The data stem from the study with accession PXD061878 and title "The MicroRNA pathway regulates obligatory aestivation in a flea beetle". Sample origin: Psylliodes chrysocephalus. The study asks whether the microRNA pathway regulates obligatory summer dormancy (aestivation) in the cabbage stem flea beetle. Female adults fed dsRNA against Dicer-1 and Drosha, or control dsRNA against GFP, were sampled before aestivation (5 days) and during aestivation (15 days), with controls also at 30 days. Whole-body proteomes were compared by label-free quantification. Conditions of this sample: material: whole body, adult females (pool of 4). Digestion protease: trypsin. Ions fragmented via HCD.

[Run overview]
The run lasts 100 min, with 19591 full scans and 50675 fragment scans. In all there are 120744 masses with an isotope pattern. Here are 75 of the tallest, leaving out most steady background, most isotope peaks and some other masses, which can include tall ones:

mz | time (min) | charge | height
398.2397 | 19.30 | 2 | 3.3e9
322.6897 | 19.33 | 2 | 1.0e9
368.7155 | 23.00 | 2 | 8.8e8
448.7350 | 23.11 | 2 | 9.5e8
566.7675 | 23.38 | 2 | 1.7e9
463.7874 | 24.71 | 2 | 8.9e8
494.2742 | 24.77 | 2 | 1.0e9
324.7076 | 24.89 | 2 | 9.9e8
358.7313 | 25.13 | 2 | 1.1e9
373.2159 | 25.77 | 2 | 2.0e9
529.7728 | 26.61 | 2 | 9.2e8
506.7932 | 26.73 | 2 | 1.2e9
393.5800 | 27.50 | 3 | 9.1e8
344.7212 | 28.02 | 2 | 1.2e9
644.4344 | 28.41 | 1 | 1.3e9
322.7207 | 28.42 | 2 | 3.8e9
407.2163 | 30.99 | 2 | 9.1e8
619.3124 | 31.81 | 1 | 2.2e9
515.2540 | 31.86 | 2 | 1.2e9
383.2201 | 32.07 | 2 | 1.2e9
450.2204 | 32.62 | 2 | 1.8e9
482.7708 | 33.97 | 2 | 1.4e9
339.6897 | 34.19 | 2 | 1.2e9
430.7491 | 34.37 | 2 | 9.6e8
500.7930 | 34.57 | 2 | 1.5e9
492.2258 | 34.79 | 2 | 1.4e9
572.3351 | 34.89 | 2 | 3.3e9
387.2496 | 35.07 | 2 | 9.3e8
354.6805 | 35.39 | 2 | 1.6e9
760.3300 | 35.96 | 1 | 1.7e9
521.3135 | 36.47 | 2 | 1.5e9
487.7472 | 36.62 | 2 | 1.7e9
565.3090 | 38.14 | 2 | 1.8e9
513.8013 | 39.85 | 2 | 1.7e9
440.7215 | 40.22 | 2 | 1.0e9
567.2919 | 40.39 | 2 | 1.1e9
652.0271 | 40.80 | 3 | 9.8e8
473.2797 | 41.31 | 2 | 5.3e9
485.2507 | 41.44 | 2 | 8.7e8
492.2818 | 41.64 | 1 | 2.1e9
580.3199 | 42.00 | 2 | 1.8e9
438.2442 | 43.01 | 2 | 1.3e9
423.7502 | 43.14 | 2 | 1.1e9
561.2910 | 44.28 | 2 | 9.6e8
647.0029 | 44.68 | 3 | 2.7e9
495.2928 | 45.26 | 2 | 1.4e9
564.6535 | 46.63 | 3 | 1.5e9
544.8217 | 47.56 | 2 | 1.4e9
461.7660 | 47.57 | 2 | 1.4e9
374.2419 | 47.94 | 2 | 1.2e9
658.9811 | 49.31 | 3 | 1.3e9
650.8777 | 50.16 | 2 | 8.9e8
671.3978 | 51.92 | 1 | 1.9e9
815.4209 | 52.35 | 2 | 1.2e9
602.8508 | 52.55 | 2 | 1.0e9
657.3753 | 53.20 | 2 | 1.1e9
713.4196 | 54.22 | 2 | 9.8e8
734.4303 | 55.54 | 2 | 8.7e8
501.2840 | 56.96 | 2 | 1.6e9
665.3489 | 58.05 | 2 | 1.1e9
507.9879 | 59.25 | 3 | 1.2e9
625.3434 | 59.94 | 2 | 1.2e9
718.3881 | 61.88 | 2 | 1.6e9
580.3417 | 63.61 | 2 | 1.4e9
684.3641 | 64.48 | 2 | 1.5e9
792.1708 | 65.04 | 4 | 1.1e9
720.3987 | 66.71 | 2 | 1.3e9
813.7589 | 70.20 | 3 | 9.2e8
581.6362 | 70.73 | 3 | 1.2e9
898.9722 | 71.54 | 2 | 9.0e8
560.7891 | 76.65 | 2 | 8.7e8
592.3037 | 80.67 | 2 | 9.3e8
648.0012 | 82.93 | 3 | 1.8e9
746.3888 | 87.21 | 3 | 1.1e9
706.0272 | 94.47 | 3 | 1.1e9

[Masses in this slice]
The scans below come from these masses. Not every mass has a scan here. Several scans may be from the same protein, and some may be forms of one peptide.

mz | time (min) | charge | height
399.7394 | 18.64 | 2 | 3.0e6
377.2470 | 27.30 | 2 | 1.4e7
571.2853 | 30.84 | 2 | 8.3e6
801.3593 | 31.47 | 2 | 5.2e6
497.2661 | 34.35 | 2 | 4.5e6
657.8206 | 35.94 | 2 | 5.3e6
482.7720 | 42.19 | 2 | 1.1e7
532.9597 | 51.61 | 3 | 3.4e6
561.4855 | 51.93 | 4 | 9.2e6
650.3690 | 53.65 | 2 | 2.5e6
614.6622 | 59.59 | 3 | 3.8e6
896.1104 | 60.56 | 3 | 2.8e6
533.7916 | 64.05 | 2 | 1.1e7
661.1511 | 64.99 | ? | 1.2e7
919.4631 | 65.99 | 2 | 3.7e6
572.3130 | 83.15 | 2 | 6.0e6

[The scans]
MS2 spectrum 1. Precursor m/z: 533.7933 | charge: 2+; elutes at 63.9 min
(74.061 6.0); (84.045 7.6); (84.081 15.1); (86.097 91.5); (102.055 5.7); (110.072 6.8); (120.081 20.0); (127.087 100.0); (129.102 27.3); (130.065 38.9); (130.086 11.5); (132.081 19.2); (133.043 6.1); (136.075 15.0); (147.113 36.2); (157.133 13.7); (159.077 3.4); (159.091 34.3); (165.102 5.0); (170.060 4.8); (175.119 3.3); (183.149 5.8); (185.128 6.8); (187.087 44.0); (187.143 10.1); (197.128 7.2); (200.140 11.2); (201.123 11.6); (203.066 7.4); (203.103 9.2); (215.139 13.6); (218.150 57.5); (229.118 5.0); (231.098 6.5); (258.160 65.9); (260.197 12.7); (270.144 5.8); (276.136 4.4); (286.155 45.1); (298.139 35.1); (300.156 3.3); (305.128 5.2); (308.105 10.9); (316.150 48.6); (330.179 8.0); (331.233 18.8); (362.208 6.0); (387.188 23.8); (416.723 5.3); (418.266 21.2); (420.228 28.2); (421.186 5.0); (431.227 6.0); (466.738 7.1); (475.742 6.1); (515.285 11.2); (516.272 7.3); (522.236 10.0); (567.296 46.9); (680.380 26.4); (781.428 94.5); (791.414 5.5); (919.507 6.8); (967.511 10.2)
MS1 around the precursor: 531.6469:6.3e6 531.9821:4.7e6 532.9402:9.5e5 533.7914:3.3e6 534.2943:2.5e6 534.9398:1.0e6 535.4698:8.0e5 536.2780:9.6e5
Possible sequences:
  VWTIFC[Carbamidomethyl]LK (near certain, 99%)
Assignments: [(74.061, "T immonium"), (84.081, "K-NH3 immonium"), (86.097, "L/I immonium"), (120.081, "F immonium"), (129.102, "y1-H2O"), (130.086, "y1-NH3"), (133.043, "C(cam) immonium"), (147.113, "y1"), (159.091, "W immonium"), (187.143, "internal-TI-CO"), (197.128, "internal-TI-H2O"), (215.139, "internal-TI"), (258.160, "a2"), (260.197, "y2"), (286.155, "b2"), (308.105, "internal-FC[Carbamidomethyl]"), (362.208, "internal-TIF"), (420.228, "y3"), (475.742, "y7-NH3++"), (522.236, "internal-TIFC[Carbamidomethyl]"), (567.296, "y4"), (680.380, "y5"), (781.428, "y6"), (967.511, "y7")]

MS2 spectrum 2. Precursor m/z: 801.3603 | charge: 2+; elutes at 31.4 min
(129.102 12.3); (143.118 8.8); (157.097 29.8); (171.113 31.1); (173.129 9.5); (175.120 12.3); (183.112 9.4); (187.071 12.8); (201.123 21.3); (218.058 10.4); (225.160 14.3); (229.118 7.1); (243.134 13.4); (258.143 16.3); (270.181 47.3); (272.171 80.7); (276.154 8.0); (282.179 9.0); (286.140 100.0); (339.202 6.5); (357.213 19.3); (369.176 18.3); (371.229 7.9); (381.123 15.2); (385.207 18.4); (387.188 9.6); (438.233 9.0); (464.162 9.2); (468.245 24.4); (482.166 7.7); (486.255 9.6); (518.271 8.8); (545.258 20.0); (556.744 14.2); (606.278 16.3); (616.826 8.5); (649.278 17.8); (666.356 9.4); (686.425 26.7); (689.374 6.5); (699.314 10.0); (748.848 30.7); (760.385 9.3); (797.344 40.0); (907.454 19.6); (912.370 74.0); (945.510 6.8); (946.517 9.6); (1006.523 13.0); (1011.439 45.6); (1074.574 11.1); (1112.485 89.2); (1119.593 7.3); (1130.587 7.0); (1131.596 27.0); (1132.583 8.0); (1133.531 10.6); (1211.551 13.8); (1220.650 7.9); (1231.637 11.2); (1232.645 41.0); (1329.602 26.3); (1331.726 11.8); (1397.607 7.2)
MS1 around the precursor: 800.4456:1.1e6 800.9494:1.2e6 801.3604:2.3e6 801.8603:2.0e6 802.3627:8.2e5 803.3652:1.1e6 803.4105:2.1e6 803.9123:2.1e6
Possible sequences: unknown
Some peaks fit a peptide that may have been co-isolated: C[Carbamidomethyl]GYTLVFSKPGDEK (2+, m/z 800.89): b2 218.058, y2 276.154, b3 381.123, y5 545.258, y7 760.385, y8 907.454, y9 1006.523, y11 1220.650

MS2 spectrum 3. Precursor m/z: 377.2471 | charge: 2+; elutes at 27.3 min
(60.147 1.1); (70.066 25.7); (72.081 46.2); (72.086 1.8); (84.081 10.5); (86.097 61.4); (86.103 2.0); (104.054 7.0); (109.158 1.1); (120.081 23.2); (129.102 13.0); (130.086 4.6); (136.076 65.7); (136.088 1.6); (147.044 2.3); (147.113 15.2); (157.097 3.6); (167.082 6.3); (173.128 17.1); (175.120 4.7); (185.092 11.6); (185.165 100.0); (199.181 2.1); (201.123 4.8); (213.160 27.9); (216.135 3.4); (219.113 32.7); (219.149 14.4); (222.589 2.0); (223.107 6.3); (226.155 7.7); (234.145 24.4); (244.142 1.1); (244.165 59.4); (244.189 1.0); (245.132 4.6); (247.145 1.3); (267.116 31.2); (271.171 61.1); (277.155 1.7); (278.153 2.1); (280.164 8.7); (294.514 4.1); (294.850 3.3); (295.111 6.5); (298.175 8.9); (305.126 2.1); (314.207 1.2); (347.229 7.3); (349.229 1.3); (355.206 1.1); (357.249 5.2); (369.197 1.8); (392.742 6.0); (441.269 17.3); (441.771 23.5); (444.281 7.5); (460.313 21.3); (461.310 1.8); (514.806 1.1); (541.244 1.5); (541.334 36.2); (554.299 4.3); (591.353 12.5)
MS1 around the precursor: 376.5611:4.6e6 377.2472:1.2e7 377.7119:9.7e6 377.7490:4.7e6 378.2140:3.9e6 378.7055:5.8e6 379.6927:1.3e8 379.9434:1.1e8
Possible sequences:
  VLPSIPK (near certain, 98%)
Assignments: [(70.066, "P immonium"), (72.081, "V immonium"), (84.081, "K-NH3 immonium"), (86.097, "L/I immonium"), (129.102, "y1-H2O"), (130.086, "y1-NH3"), (147.113, "y1"), (157.097, "internal-PS-CO"), (167.082, "internal-PS-H2O"), (173.128, "internal-SI-CO"), (185.092, "internal-PS"), (185.165, "a2"), (201.123, "internal-SI"), (213.160, "b2"), (226.155, "y2-H2O"), (244.165, "y2"), (271.171, "y5++"), (280.164, "internal-LPS-H2O"), (298.175, "internal-LPS"), (357.249, "y3"), (444.281, "y4"), (541.334, "y5")]

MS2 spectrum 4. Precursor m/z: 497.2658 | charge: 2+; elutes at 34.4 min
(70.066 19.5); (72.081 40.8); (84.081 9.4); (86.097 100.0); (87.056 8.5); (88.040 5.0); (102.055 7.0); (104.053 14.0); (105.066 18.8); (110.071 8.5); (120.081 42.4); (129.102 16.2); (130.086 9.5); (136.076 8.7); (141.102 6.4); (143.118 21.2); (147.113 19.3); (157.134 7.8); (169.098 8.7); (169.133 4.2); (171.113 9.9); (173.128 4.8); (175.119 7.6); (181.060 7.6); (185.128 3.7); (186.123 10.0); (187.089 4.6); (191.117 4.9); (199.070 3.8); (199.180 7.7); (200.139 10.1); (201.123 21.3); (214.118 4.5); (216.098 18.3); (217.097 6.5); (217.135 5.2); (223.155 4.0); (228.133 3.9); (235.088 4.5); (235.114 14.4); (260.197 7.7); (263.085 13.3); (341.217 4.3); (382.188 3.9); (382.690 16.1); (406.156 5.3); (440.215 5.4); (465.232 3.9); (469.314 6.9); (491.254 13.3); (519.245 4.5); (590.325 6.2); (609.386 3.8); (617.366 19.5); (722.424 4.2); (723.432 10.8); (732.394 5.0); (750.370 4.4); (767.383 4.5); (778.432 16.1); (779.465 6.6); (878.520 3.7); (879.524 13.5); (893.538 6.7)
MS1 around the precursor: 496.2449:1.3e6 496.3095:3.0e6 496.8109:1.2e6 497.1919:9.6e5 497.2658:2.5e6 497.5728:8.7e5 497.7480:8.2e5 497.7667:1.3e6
Possible sequences:
  SQFEEILK (very likely, 90%)
Assignments: [(84.081, "K-NH3 immonium"), (86.097, "L/I immonium"), (102.055, "E immonium"), (120.081, "F immonium"), (129.102, "y1-H2O"), (130.086, "y1-NH3"), (147.113, "y1"), (199.070, "b2-NH3"), (216.098, "b2"), (260.197, "y2"), (519.245, "internal-FEEI"), (778.432, "y6")]

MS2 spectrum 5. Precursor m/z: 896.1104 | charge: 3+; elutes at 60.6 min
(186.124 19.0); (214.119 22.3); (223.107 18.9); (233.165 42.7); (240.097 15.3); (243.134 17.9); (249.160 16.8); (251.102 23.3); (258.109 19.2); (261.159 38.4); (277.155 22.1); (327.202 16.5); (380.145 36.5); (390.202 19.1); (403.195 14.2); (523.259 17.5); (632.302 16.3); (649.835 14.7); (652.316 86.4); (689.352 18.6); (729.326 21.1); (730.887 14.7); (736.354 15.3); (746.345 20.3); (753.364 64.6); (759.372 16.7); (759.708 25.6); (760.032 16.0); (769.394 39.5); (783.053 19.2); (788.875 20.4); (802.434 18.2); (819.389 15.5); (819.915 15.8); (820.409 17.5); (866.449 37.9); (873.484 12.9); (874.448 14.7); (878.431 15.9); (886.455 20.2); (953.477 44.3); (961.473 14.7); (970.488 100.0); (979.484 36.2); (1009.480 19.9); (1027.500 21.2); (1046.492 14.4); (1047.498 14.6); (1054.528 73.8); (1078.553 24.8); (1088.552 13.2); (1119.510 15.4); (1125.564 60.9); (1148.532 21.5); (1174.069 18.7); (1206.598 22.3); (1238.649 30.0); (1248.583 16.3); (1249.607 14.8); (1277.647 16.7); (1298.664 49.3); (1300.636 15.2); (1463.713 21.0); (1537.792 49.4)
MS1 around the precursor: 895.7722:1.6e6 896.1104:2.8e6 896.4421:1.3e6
Possible sequences:
  FLEQNNPGFTPAMLATSITPNHER via the M+1 peak (near certain, 99%)
Assignments: [(233.165, "a2"), (240.097, "internal-EQ-H2O"), (243.134, "internal-LE"), (258.109, "internal-EQ"), (261.159, "b2"), (390.202, "b3"), (403.195, "internal-PGFT"), (632.302, "b5"), (652.316, "y5"), (729.326, "b6-NH3"), (746.345, "b6"), (753.364, "y6"), (769.394, "y14++"), (819.915, "y15++"), (820.409, "y15++ isotope"), (866.449, "y7"), (953.477, "y8"), (961.473, "y18-H2O++"), (970.488, "y18++"), (1027.500, "y19++"), (1047.498, "b9"), (1054.528, "y9"), (1125.564, "y10"), (1148.532, "b10"), (1238.649, "y11"), (1537.792, "y14")]

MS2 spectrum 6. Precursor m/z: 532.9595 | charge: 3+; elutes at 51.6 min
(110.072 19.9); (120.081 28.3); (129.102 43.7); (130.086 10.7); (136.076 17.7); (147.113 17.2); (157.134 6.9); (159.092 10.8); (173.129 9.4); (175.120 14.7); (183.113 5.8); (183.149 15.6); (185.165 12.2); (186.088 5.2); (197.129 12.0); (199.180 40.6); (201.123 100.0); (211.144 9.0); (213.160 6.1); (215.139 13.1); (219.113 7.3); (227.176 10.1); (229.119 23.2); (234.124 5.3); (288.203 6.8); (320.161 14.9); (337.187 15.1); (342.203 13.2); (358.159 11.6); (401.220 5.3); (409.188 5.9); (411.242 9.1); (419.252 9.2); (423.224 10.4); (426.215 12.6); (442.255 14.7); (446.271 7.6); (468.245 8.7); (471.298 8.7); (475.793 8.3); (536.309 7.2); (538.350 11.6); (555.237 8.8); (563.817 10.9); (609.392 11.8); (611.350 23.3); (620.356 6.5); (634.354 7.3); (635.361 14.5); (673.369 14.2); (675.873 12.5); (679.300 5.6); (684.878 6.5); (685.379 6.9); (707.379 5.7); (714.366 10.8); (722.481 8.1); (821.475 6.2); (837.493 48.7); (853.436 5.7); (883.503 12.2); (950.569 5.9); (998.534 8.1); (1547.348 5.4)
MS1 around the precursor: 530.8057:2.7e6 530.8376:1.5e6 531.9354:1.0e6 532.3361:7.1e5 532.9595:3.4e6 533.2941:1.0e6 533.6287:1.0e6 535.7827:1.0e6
Possible sequences:
  DIEIKDPIHIFEK (near certain, 99%)
Assignments: [(110.072, "H immonium"), (120.081, "F immonium"), (129.102, "y1-H2O"), (130.086, "y1-NH3"), (147.113, "y1"), (183.149, "internal-PI-CO"), (201.123, "a2"), (211.144, "internal-PI"), (229.119, "b2"), (337.187, "y5++"), (358.159, "b3"), (423.224, "y3"), (442.255, "y7++"), (536.309, "y4"), (563.817, "y9++"), (611.350, "y10-H2O++"), (620.356, "y10++"), (673.369, "y5"), (675.873, "y11-H2O++"), (684.878, "y11++"), (685.379, "y11++ isotope"), (714.366, "b6"), (883.503, "y7"), (998.534, "y8")]

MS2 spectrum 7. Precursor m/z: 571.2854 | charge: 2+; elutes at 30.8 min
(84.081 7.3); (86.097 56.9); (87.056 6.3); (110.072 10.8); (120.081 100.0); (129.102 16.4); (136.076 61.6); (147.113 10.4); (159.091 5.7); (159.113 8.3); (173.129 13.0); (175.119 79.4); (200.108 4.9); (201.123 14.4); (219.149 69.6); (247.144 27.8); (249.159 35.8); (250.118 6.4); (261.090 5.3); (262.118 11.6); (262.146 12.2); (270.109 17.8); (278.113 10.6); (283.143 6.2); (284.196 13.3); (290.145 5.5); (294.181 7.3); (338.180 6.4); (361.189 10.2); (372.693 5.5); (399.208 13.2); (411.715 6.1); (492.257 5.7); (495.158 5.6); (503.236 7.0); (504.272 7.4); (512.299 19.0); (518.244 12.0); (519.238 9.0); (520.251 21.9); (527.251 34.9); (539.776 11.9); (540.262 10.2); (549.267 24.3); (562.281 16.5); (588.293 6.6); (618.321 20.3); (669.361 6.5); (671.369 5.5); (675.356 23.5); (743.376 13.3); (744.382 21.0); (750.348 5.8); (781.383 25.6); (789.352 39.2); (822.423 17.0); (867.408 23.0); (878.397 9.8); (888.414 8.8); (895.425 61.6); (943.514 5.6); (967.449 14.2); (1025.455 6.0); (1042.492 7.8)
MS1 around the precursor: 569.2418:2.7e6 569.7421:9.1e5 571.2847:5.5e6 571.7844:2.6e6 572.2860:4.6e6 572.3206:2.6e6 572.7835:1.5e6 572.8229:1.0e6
Possible sequences:
  VFNYNTLDR (near certain, 99%)
Assignments: [(86.097, "L/I immonium"), (87.056, "N immonium"), (120.081, "F immonium"), (136.076, "Y immonium"), (175.119, "y1"), (219.149, "a2"), (247.144, "b2"), (250.118, "internal-NY-CO"), (262.118, "internal-FN"), (278.113, "internal-NY"), (290.145, "y2"), (361.189, "b3"), (504.272, "y4"), (562.281, "precursor-H2O++"), (618.321, "y5"), (781.383, "y6"), (878.397, "y7-NH3"), (895.425, "y7"), (967.449, "b8"), (1042.492, "y8")]

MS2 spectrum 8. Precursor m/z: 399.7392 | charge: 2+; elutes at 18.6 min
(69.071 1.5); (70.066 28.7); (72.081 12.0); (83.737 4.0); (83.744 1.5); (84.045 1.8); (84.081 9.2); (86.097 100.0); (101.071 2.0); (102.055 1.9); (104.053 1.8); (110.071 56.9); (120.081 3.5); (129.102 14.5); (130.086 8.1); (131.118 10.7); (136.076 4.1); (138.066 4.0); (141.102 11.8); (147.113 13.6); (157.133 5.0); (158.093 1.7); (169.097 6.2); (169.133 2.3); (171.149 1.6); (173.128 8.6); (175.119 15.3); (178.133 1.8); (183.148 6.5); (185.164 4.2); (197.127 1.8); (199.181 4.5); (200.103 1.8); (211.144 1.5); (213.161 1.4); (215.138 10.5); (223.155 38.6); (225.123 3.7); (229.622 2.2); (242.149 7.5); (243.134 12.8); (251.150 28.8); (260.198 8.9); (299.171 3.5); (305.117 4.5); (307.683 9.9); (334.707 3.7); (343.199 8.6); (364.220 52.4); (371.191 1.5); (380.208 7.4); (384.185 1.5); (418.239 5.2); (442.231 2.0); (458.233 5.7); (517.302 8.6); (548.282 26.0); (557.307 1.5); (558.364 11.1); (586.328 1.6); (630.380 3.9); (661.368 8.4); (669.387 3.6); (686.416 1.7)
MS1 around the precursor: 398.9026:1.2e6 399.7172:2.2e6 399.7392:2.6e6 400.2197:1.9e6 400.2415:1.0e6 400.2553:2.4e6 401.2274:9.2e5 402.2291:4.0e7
Possible sequences:
  APIEQLK (near certain, 98%)
Assignments: [(70.066, "P immonium"), (84.045, "E-H2O immonium"), (84.081, "K-NH3 immonium"), (86.097, "L/I immonium"), (101.071, "Q immonium"), (102.055, "E immonium"), (129.102, "y1-H2O"), (130.086, "y1-NH3"), (141.102, "a2"), (147.113, "y1"), (169.097, "b2"), (260.198, "y2"), (364.220, "y6++"), (371.191, "internal-IEQ"), (517.302, "y4"), (630.380, "y5")]

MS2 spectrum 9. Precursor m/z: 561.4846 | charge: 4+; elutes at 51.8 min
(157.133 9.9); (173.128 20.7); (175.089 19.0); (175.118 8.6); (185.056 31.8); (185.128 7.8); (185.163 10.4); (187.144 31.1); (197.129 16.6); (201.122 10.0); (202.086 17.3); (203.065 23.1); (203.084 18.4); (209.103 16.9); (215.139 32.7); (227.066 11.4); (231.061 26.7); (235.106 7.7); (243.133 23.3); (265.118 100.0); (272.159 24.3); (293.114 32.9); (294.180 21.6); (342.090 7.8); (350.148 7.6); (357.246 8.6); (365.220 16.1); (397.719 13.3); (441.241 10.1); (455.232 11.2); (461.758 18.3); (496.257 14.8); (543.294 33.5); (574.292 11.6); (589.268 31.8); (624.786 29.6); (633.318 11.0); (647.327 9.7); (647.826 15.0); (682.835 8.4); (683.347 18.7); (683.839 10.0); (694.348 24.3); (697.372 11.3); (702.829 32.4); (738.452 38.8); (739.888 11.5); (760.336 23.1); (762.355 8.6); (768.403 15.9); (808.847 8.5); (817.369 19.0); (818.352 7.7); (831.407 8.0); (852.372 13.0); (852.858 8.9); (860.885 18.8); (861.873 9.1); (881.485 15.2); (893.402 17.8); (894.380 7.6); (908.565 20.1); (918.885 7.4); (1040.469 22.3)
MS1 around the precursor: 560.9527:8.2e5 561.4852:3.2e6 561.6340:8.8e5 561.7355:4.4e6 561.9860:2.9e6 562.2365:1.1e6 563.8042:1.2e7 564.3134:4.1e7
Possible sequences: unassigned

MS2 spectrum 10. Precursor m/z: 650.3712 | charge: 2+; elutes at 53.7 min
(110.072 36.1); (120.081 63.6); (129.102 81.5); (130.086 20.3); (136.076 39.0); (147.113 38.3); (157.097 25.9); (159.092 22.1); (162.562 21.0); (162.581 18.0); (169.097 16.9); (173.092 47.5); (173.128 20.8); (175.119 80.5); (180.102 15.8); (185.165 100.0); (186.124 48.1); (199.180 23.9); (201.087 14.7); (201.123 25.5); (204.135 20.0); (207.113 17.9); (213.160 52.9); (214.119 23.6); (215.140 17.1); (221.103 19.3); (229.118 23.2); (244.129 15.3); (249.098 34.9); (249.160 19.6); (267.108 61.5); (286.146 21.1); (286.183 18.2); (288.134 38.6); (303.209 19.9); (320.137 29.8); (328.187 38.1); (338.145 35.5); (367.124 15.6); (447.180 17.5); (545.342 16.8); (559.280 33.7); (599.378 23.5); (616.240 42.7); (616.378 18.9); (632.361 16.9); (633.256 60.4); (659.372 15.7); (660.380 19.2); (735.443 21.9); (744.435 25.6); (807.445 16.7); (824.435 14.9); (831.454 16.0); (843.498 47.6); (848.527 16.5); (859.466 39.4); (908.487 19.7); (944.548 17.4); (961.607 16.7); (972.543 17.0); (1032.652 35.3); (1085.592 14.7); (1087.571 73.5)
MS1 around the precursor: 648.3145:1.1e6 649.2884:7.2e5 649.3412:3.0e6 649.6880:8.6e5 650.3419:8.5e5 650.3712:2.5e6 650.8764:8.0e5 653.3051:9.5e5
Possible sequences:
  VIDLDQASLGLR (very likely, 90%)
Assignments: [(175.119, "y1"), (185.165, "a2"), (213.160, "b2"), (328.187, "b3"), (545.342, "y5"), (616.378, "y6"), (744.435, "y7"), (859.466, "y8"), (972.543, "y9"), (1087.571, "y10")]

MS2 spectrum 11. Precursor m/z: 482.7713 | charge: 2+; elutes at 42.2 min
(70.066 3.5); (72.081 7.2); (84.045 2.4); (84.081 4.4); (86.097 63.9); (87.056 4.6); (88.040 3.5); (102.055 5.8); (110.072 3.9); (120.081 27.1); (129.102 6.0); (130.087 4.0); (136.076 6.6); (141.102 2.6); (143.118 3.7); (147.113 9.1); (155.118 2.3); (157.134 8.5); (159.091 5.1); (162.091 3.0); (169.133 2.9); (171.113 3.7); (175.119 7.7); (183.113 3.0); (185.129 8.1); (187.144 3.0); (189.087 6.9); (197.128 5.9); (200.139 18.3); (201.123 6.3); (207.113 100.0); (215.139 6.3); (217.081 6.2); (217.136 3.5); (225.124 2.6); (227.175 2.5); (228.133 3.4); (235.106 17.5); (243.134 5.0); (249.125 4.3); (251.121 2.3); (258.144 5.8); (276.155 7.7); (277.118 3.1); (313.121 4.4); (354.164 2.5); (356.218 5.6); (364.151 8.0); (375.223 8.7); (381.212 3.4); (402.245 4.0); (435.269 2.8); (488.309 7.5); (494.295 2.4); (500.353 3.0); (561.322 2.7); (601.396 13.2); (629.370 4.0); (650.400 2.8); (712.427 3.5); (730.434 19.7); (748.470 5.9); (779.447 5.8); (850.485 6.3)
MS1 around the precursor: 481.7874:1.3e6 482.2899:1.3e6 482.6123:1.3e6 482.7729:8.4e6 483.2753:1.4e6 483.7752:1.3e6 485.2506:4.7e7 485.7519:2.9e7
Possible sequences:
  SFELLVEK (near certain, 99%)
Assignments: [(72.081, "V immonium"), (84.045, "E-H2O immonium"), (84.081, "K-NH3 immonium"), (86.097, "L/I immonium"), (102.055, "E immonium"), (120.081, "F immonium"), (129.102, "y1-H2O"), (130.087, "y1-NH3"), (147.113, "y1"), (207.113, "a2"), (215.139, "internal-EL-CO"), (225.124, "internal-EL-H2O"), (227.175, "internal-LL"), (235.106, "b2"), (243.134, "internal-EL"), (249.125, "internal-FE-CO"), (258.144, "y2-H2O"), (276.155, "y2"), (277.118, "internal-FE"), (356.218, "internal-ELL"), (364.151, "b3"), (375.223, "y3"), (488.309, "y4"), (601.396, "y5"), (712.427, "y6-H2O"), (730.434, "y6")]

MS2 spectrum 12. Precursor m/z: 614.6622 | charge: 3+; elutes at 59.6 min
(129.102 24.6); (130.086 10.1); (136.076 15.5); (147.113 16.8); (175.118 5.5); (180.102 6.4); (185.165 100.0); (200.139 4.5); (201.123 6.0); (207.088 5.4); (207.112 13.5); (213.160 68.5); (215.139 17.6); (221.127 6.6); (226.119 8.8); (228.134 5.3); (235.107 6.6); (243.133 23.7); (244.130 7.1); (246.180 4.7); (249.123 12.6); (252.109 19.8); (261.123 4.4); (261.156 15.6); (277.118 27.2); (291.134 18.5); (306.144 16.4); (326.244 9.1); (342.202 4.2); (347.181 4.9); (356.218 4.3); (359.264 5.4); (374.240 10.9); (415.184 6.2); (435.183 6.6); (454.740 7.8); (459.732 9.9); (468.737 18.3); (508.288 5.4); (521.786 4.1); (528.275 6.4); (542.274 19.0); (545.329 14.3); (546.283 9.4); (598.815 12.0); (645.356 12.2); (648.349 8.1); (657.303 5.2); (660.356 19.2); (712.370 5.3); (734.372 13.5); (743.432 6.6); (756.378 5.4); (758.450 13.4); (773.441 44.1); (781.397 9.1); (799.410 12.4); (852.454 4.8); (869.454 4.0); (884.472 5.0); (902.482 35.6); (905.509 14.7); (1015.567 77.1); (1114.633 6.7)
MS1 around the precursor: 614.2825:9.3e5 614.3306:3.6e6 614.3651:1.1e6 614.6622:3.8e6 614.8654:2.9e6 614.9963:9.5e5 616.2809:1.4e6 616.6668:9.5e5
Possible sequences:
  HNLSFLSHFLVGDLNK via the M+1 peak (near certain, 99%)
Assignments: [(129.102, "y1-H2O"), (130.086, "y1-NH3"), (147.113, "y1"), (244.130, "y2-NH3"), (252.109, "b2"), (261.156, "y2"), (347.181, "b3-H2O"), (374.240, "y3"), (459.732, "b8-H2O++"), (468.737, "b8++"), (521.786, "y9++"), (528.275, "y5-H2O"), (542.274, "b9++"), (546.283, "y5"), (598.815, "b10++"), (645.356, "y6"), (648.349, "b11++"), (712.370, "b6"), (734.372, "b13++"), (781.397, "b7-H2O"), (799.410, "b7"), (852.454, "y15++"), (905.509, "y8")]

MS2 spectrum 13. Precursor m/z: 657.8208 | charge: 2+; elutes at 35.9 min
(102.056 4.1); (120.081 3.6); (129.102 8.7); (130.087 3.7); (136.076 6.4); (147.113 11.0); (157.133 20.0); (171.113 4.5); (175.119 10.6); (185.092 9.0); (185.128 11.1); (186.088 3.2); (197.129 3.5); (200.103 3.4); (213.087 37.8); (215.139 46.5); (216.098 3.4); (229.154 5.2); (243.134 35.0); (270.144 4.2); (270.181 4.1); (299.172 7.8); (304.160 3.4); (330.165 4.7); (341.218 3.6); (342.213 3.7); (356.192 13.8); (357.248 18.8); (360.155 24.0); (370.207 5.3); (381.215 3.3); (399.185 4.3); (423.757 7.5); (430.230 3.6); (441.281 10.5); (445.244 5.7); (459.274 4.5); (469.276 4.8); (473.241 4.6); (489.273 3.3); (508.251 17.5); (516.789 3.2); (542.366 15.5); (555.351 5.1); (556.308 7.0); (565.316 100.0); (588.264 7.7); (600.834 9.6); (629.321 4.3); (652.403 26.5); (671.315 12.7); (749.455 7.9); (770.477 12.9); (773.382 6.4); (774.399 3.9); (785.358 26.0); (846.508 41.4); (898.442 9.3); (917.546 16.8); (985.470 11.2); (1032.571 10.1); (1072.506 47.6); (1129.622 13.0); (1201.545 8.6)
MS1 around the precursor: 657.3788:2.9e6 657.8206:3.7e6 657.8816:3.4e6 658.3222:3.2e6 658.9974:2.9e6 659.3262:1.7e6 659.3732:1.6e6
Possible sequences:
  LESSLNYGFER (near certain, 99%)
Assignments: [(102.056, "E immonium"), (120.081, "F immonium"), (136.076, "Y immonium"), (175.119, "y1"), (215.139, "a2"), (243.134, "b2"), (304.160, "y2"), (330.165, "b3"), (399.185, "b4-H2O"), (508.251, "y4"), (671.315, "y5"), (785.358, "y6"), (898.442, "y7"), (985.470, "y8"), (1072.506, "y9"), (1201.545, "y10")]

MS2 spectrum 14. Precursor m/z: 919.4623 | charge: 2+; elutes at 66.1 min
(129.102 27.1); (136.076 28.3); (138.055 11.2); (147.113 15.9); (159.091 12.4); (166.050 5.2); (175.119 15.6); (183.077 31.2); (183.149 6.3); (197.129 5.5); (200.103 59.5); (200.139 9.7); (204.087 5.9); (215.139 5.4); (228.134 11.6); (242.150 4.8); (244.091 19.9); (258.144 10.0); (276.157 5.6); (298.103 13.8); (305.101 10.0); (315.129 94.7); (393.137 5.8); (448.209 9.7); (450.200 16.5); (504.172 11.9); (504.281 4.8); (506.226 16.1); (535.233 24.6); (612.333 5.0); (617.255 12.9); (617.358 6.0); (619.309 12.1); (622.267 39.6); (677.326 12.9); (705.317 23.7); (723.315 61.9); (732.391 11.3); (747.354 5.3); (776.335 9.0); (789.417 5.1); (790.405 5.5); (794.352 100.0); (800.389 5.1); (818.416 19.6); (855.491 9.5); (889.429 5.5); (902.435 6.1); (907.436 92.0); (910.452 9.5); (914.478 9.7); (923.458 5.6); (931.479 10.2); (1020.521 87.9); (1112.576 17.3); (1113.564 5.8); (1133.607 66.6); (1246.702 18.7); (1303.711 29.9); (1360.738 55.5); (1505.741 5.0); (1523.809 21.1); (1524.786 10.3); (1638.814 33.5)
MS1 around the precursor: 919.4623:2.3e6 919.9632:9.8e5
Possible sequences:
  AQDYGGLLLLATSSGDEK (near certain, 99%)
Assignments: [(129.102, "y1-H2O"), (136.076, "Y immonium"), (147.113, "y1"), (183.077, "b2-NH3"), (200.103, "b2"), (228.134, "internal-GGL"), (244.091, "internal-QD"), (258.144, "y2-H2O"), (276.157, "y2"), (298.103, "b3-NH3"), (315.129, "b3"), (393.137, "internal-DYGG"), (448.209, "y4"), (535.233, "y5"), (622.267, "y6"), (677.326, "a7"), (705.317, "b7"), (723.315, "y7"), (776.335, "y8-H2O"), (790.405, "a8"), (794.352, "y8"), (800.389, "b8-H2O"), (818.416, "b8"), (889.429, "y9-H2O"), (907.436, "y9"), (910.452, "precursor-H2O++"), (914.478, "b9-NH3"), (931.479, "b9"), (1020.521, "y10"), (1133.607, "y11"), (1246.702, "y12"), (1303.711, "b13"), (1360.738, "y14"), (1523.809, "y15"), (1638.814, "y16")]

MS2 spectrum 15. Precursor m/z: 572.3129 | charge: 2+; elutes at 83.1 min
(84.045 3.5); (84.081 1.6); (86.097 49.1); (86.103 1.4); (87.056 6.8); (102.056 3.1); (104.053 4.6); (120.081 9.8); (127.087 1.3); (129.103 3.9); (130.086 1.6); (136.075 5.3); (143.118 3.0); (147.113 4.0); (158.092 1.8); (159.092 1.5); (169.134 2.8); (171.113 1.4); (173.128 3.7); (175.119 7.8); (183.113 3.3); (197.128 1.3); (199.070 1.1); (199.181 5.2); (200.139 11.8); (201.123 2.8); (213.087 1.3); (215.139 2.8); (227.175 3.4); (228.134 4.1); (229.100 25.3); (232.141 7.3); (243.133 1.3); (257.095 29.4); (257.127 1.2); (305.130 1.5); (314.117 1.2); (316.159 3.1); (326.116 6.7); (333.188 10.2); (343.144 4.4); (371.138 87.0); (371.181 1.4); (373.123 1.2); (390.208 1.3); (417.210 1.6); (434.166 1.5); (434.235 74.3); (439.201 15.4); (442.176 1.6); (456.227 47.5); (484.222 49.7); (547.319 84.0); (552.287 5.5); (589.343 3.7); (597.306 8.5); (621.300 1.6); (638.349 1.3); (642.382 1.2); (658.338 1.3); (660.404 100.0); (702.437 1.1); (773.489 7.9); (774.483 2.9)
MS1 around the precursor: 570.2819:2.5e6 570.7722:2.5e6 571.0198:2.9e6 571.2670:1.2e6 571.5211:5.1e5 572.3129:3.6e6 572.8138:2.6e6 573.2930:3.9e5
Possible sequences:
  C[Pyro-carbamidomethyl]LNILITTGR (likely, 75%)
  something else (long shot, 25%)
Assignments: [(86.097, "L/I immonium"), (87.056, "N immonium"), (158.092, "y1-NH3"), (175.119, "y1"), (197.128, "internal-IT-H2O"), (199.181, "internal-IL-CO"), (200.139, "internal-LN-CO"), (215.139, "internal-IT"), (227.175, "internal-IL"), (228.134, "internal-LN"), (229.100, "a2"), (232.141, "y2"), (257.095, "b2"), (316.159, "y3-NH3"), (333.188, "y3"), (343.144, "a3"), (371.138, "b3"), (417.210, "y4-NH3"), (434.235, "y4"), (456.227, "a4"), (484.222, "b4"), (547.319, "y5"), (597.306, "b5"), (660.404, "y6"), (773.489, "y7")]

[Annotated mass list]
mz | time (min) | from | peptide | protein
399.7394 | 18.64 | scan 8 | APIEQLK | Coatomer subunit beta' (A0A9P0CRC7)
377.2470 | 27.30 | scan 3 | VLPSIPK | Coatomer subunit beta' (A0A9P0CRC7)
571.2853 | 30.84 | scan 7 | VFNYNTLDR | Coatomer subunit beta' (A0A9P0CRC7)
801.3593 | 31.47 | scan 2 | unknown | -
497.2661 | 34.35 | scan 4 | SQFEEILK | Neprilysin-2 (A0A9P0D6K2)
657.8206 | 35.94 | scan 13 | LESSLNYGFER | Coatomer subunit beta' (A0A9P0CRC7)
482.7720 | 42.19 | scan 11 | SFELLVEK | Neprilysin-2 (A0A9P0D6K2)
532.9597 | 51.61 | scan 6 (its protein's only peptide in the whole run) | DIEIKDPIHIFEK | pyridoxal 5'-phosphate synthase (A0A9P0CEM5) (rests on one peptide)
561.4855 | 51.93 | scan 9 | unknown | -
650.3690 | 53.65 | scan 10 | VIDLDQASLGLR | Neprilysin-2 (A0A9P0D6K2)
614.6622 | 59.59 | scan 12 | HNLSFLSHFLVGDLNK via the M+1 peak | Coatomer subunit beta' (A0A9P0CRC7)
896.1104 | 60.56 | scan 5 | FLEQNNPGFTPAMLATSITPNHER via the M+1 peak | Coatomer subunit beta' (A0A9P0CRC7)
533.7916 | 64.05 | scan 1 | VWTIFC[Carbamidomethyl]LK | Coatomer subunit beta' (A0A9P0CRC7)
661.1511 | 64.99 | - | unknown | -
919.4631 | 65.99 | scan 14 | AQDYGGLLLLATSSGDEK | Coatomer subunit beta' (A0A9P0CRC7)
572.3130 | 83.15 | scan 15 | C[Pyro-carbamidomethyl]LNILITTGR (uncertain) | Coatomer subunit beta' (A0A9P0CRC7), if the peptide is right

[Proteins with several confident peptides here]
- Scans 1, 3, 5, 7, 8, 12, 13 and 14: 8 peptides of Coatomer subunit beta' (PSYICH_LOCUS5476, A0A9P0CRC7). These scans cover residues 83-91, 263-281, 610-616, 694-711, 726-741, 811-834 and 860-866 of its 906 residues. Scan 15 may belong here too.
- Scans 4, 10 and 11: 3 peptides of Neprilysin-2 (PSYICH_LOCUS11188, A0A9P0D6K2). These scans cover residues 252-263, 375-382 and 470-477 of its 771 residues.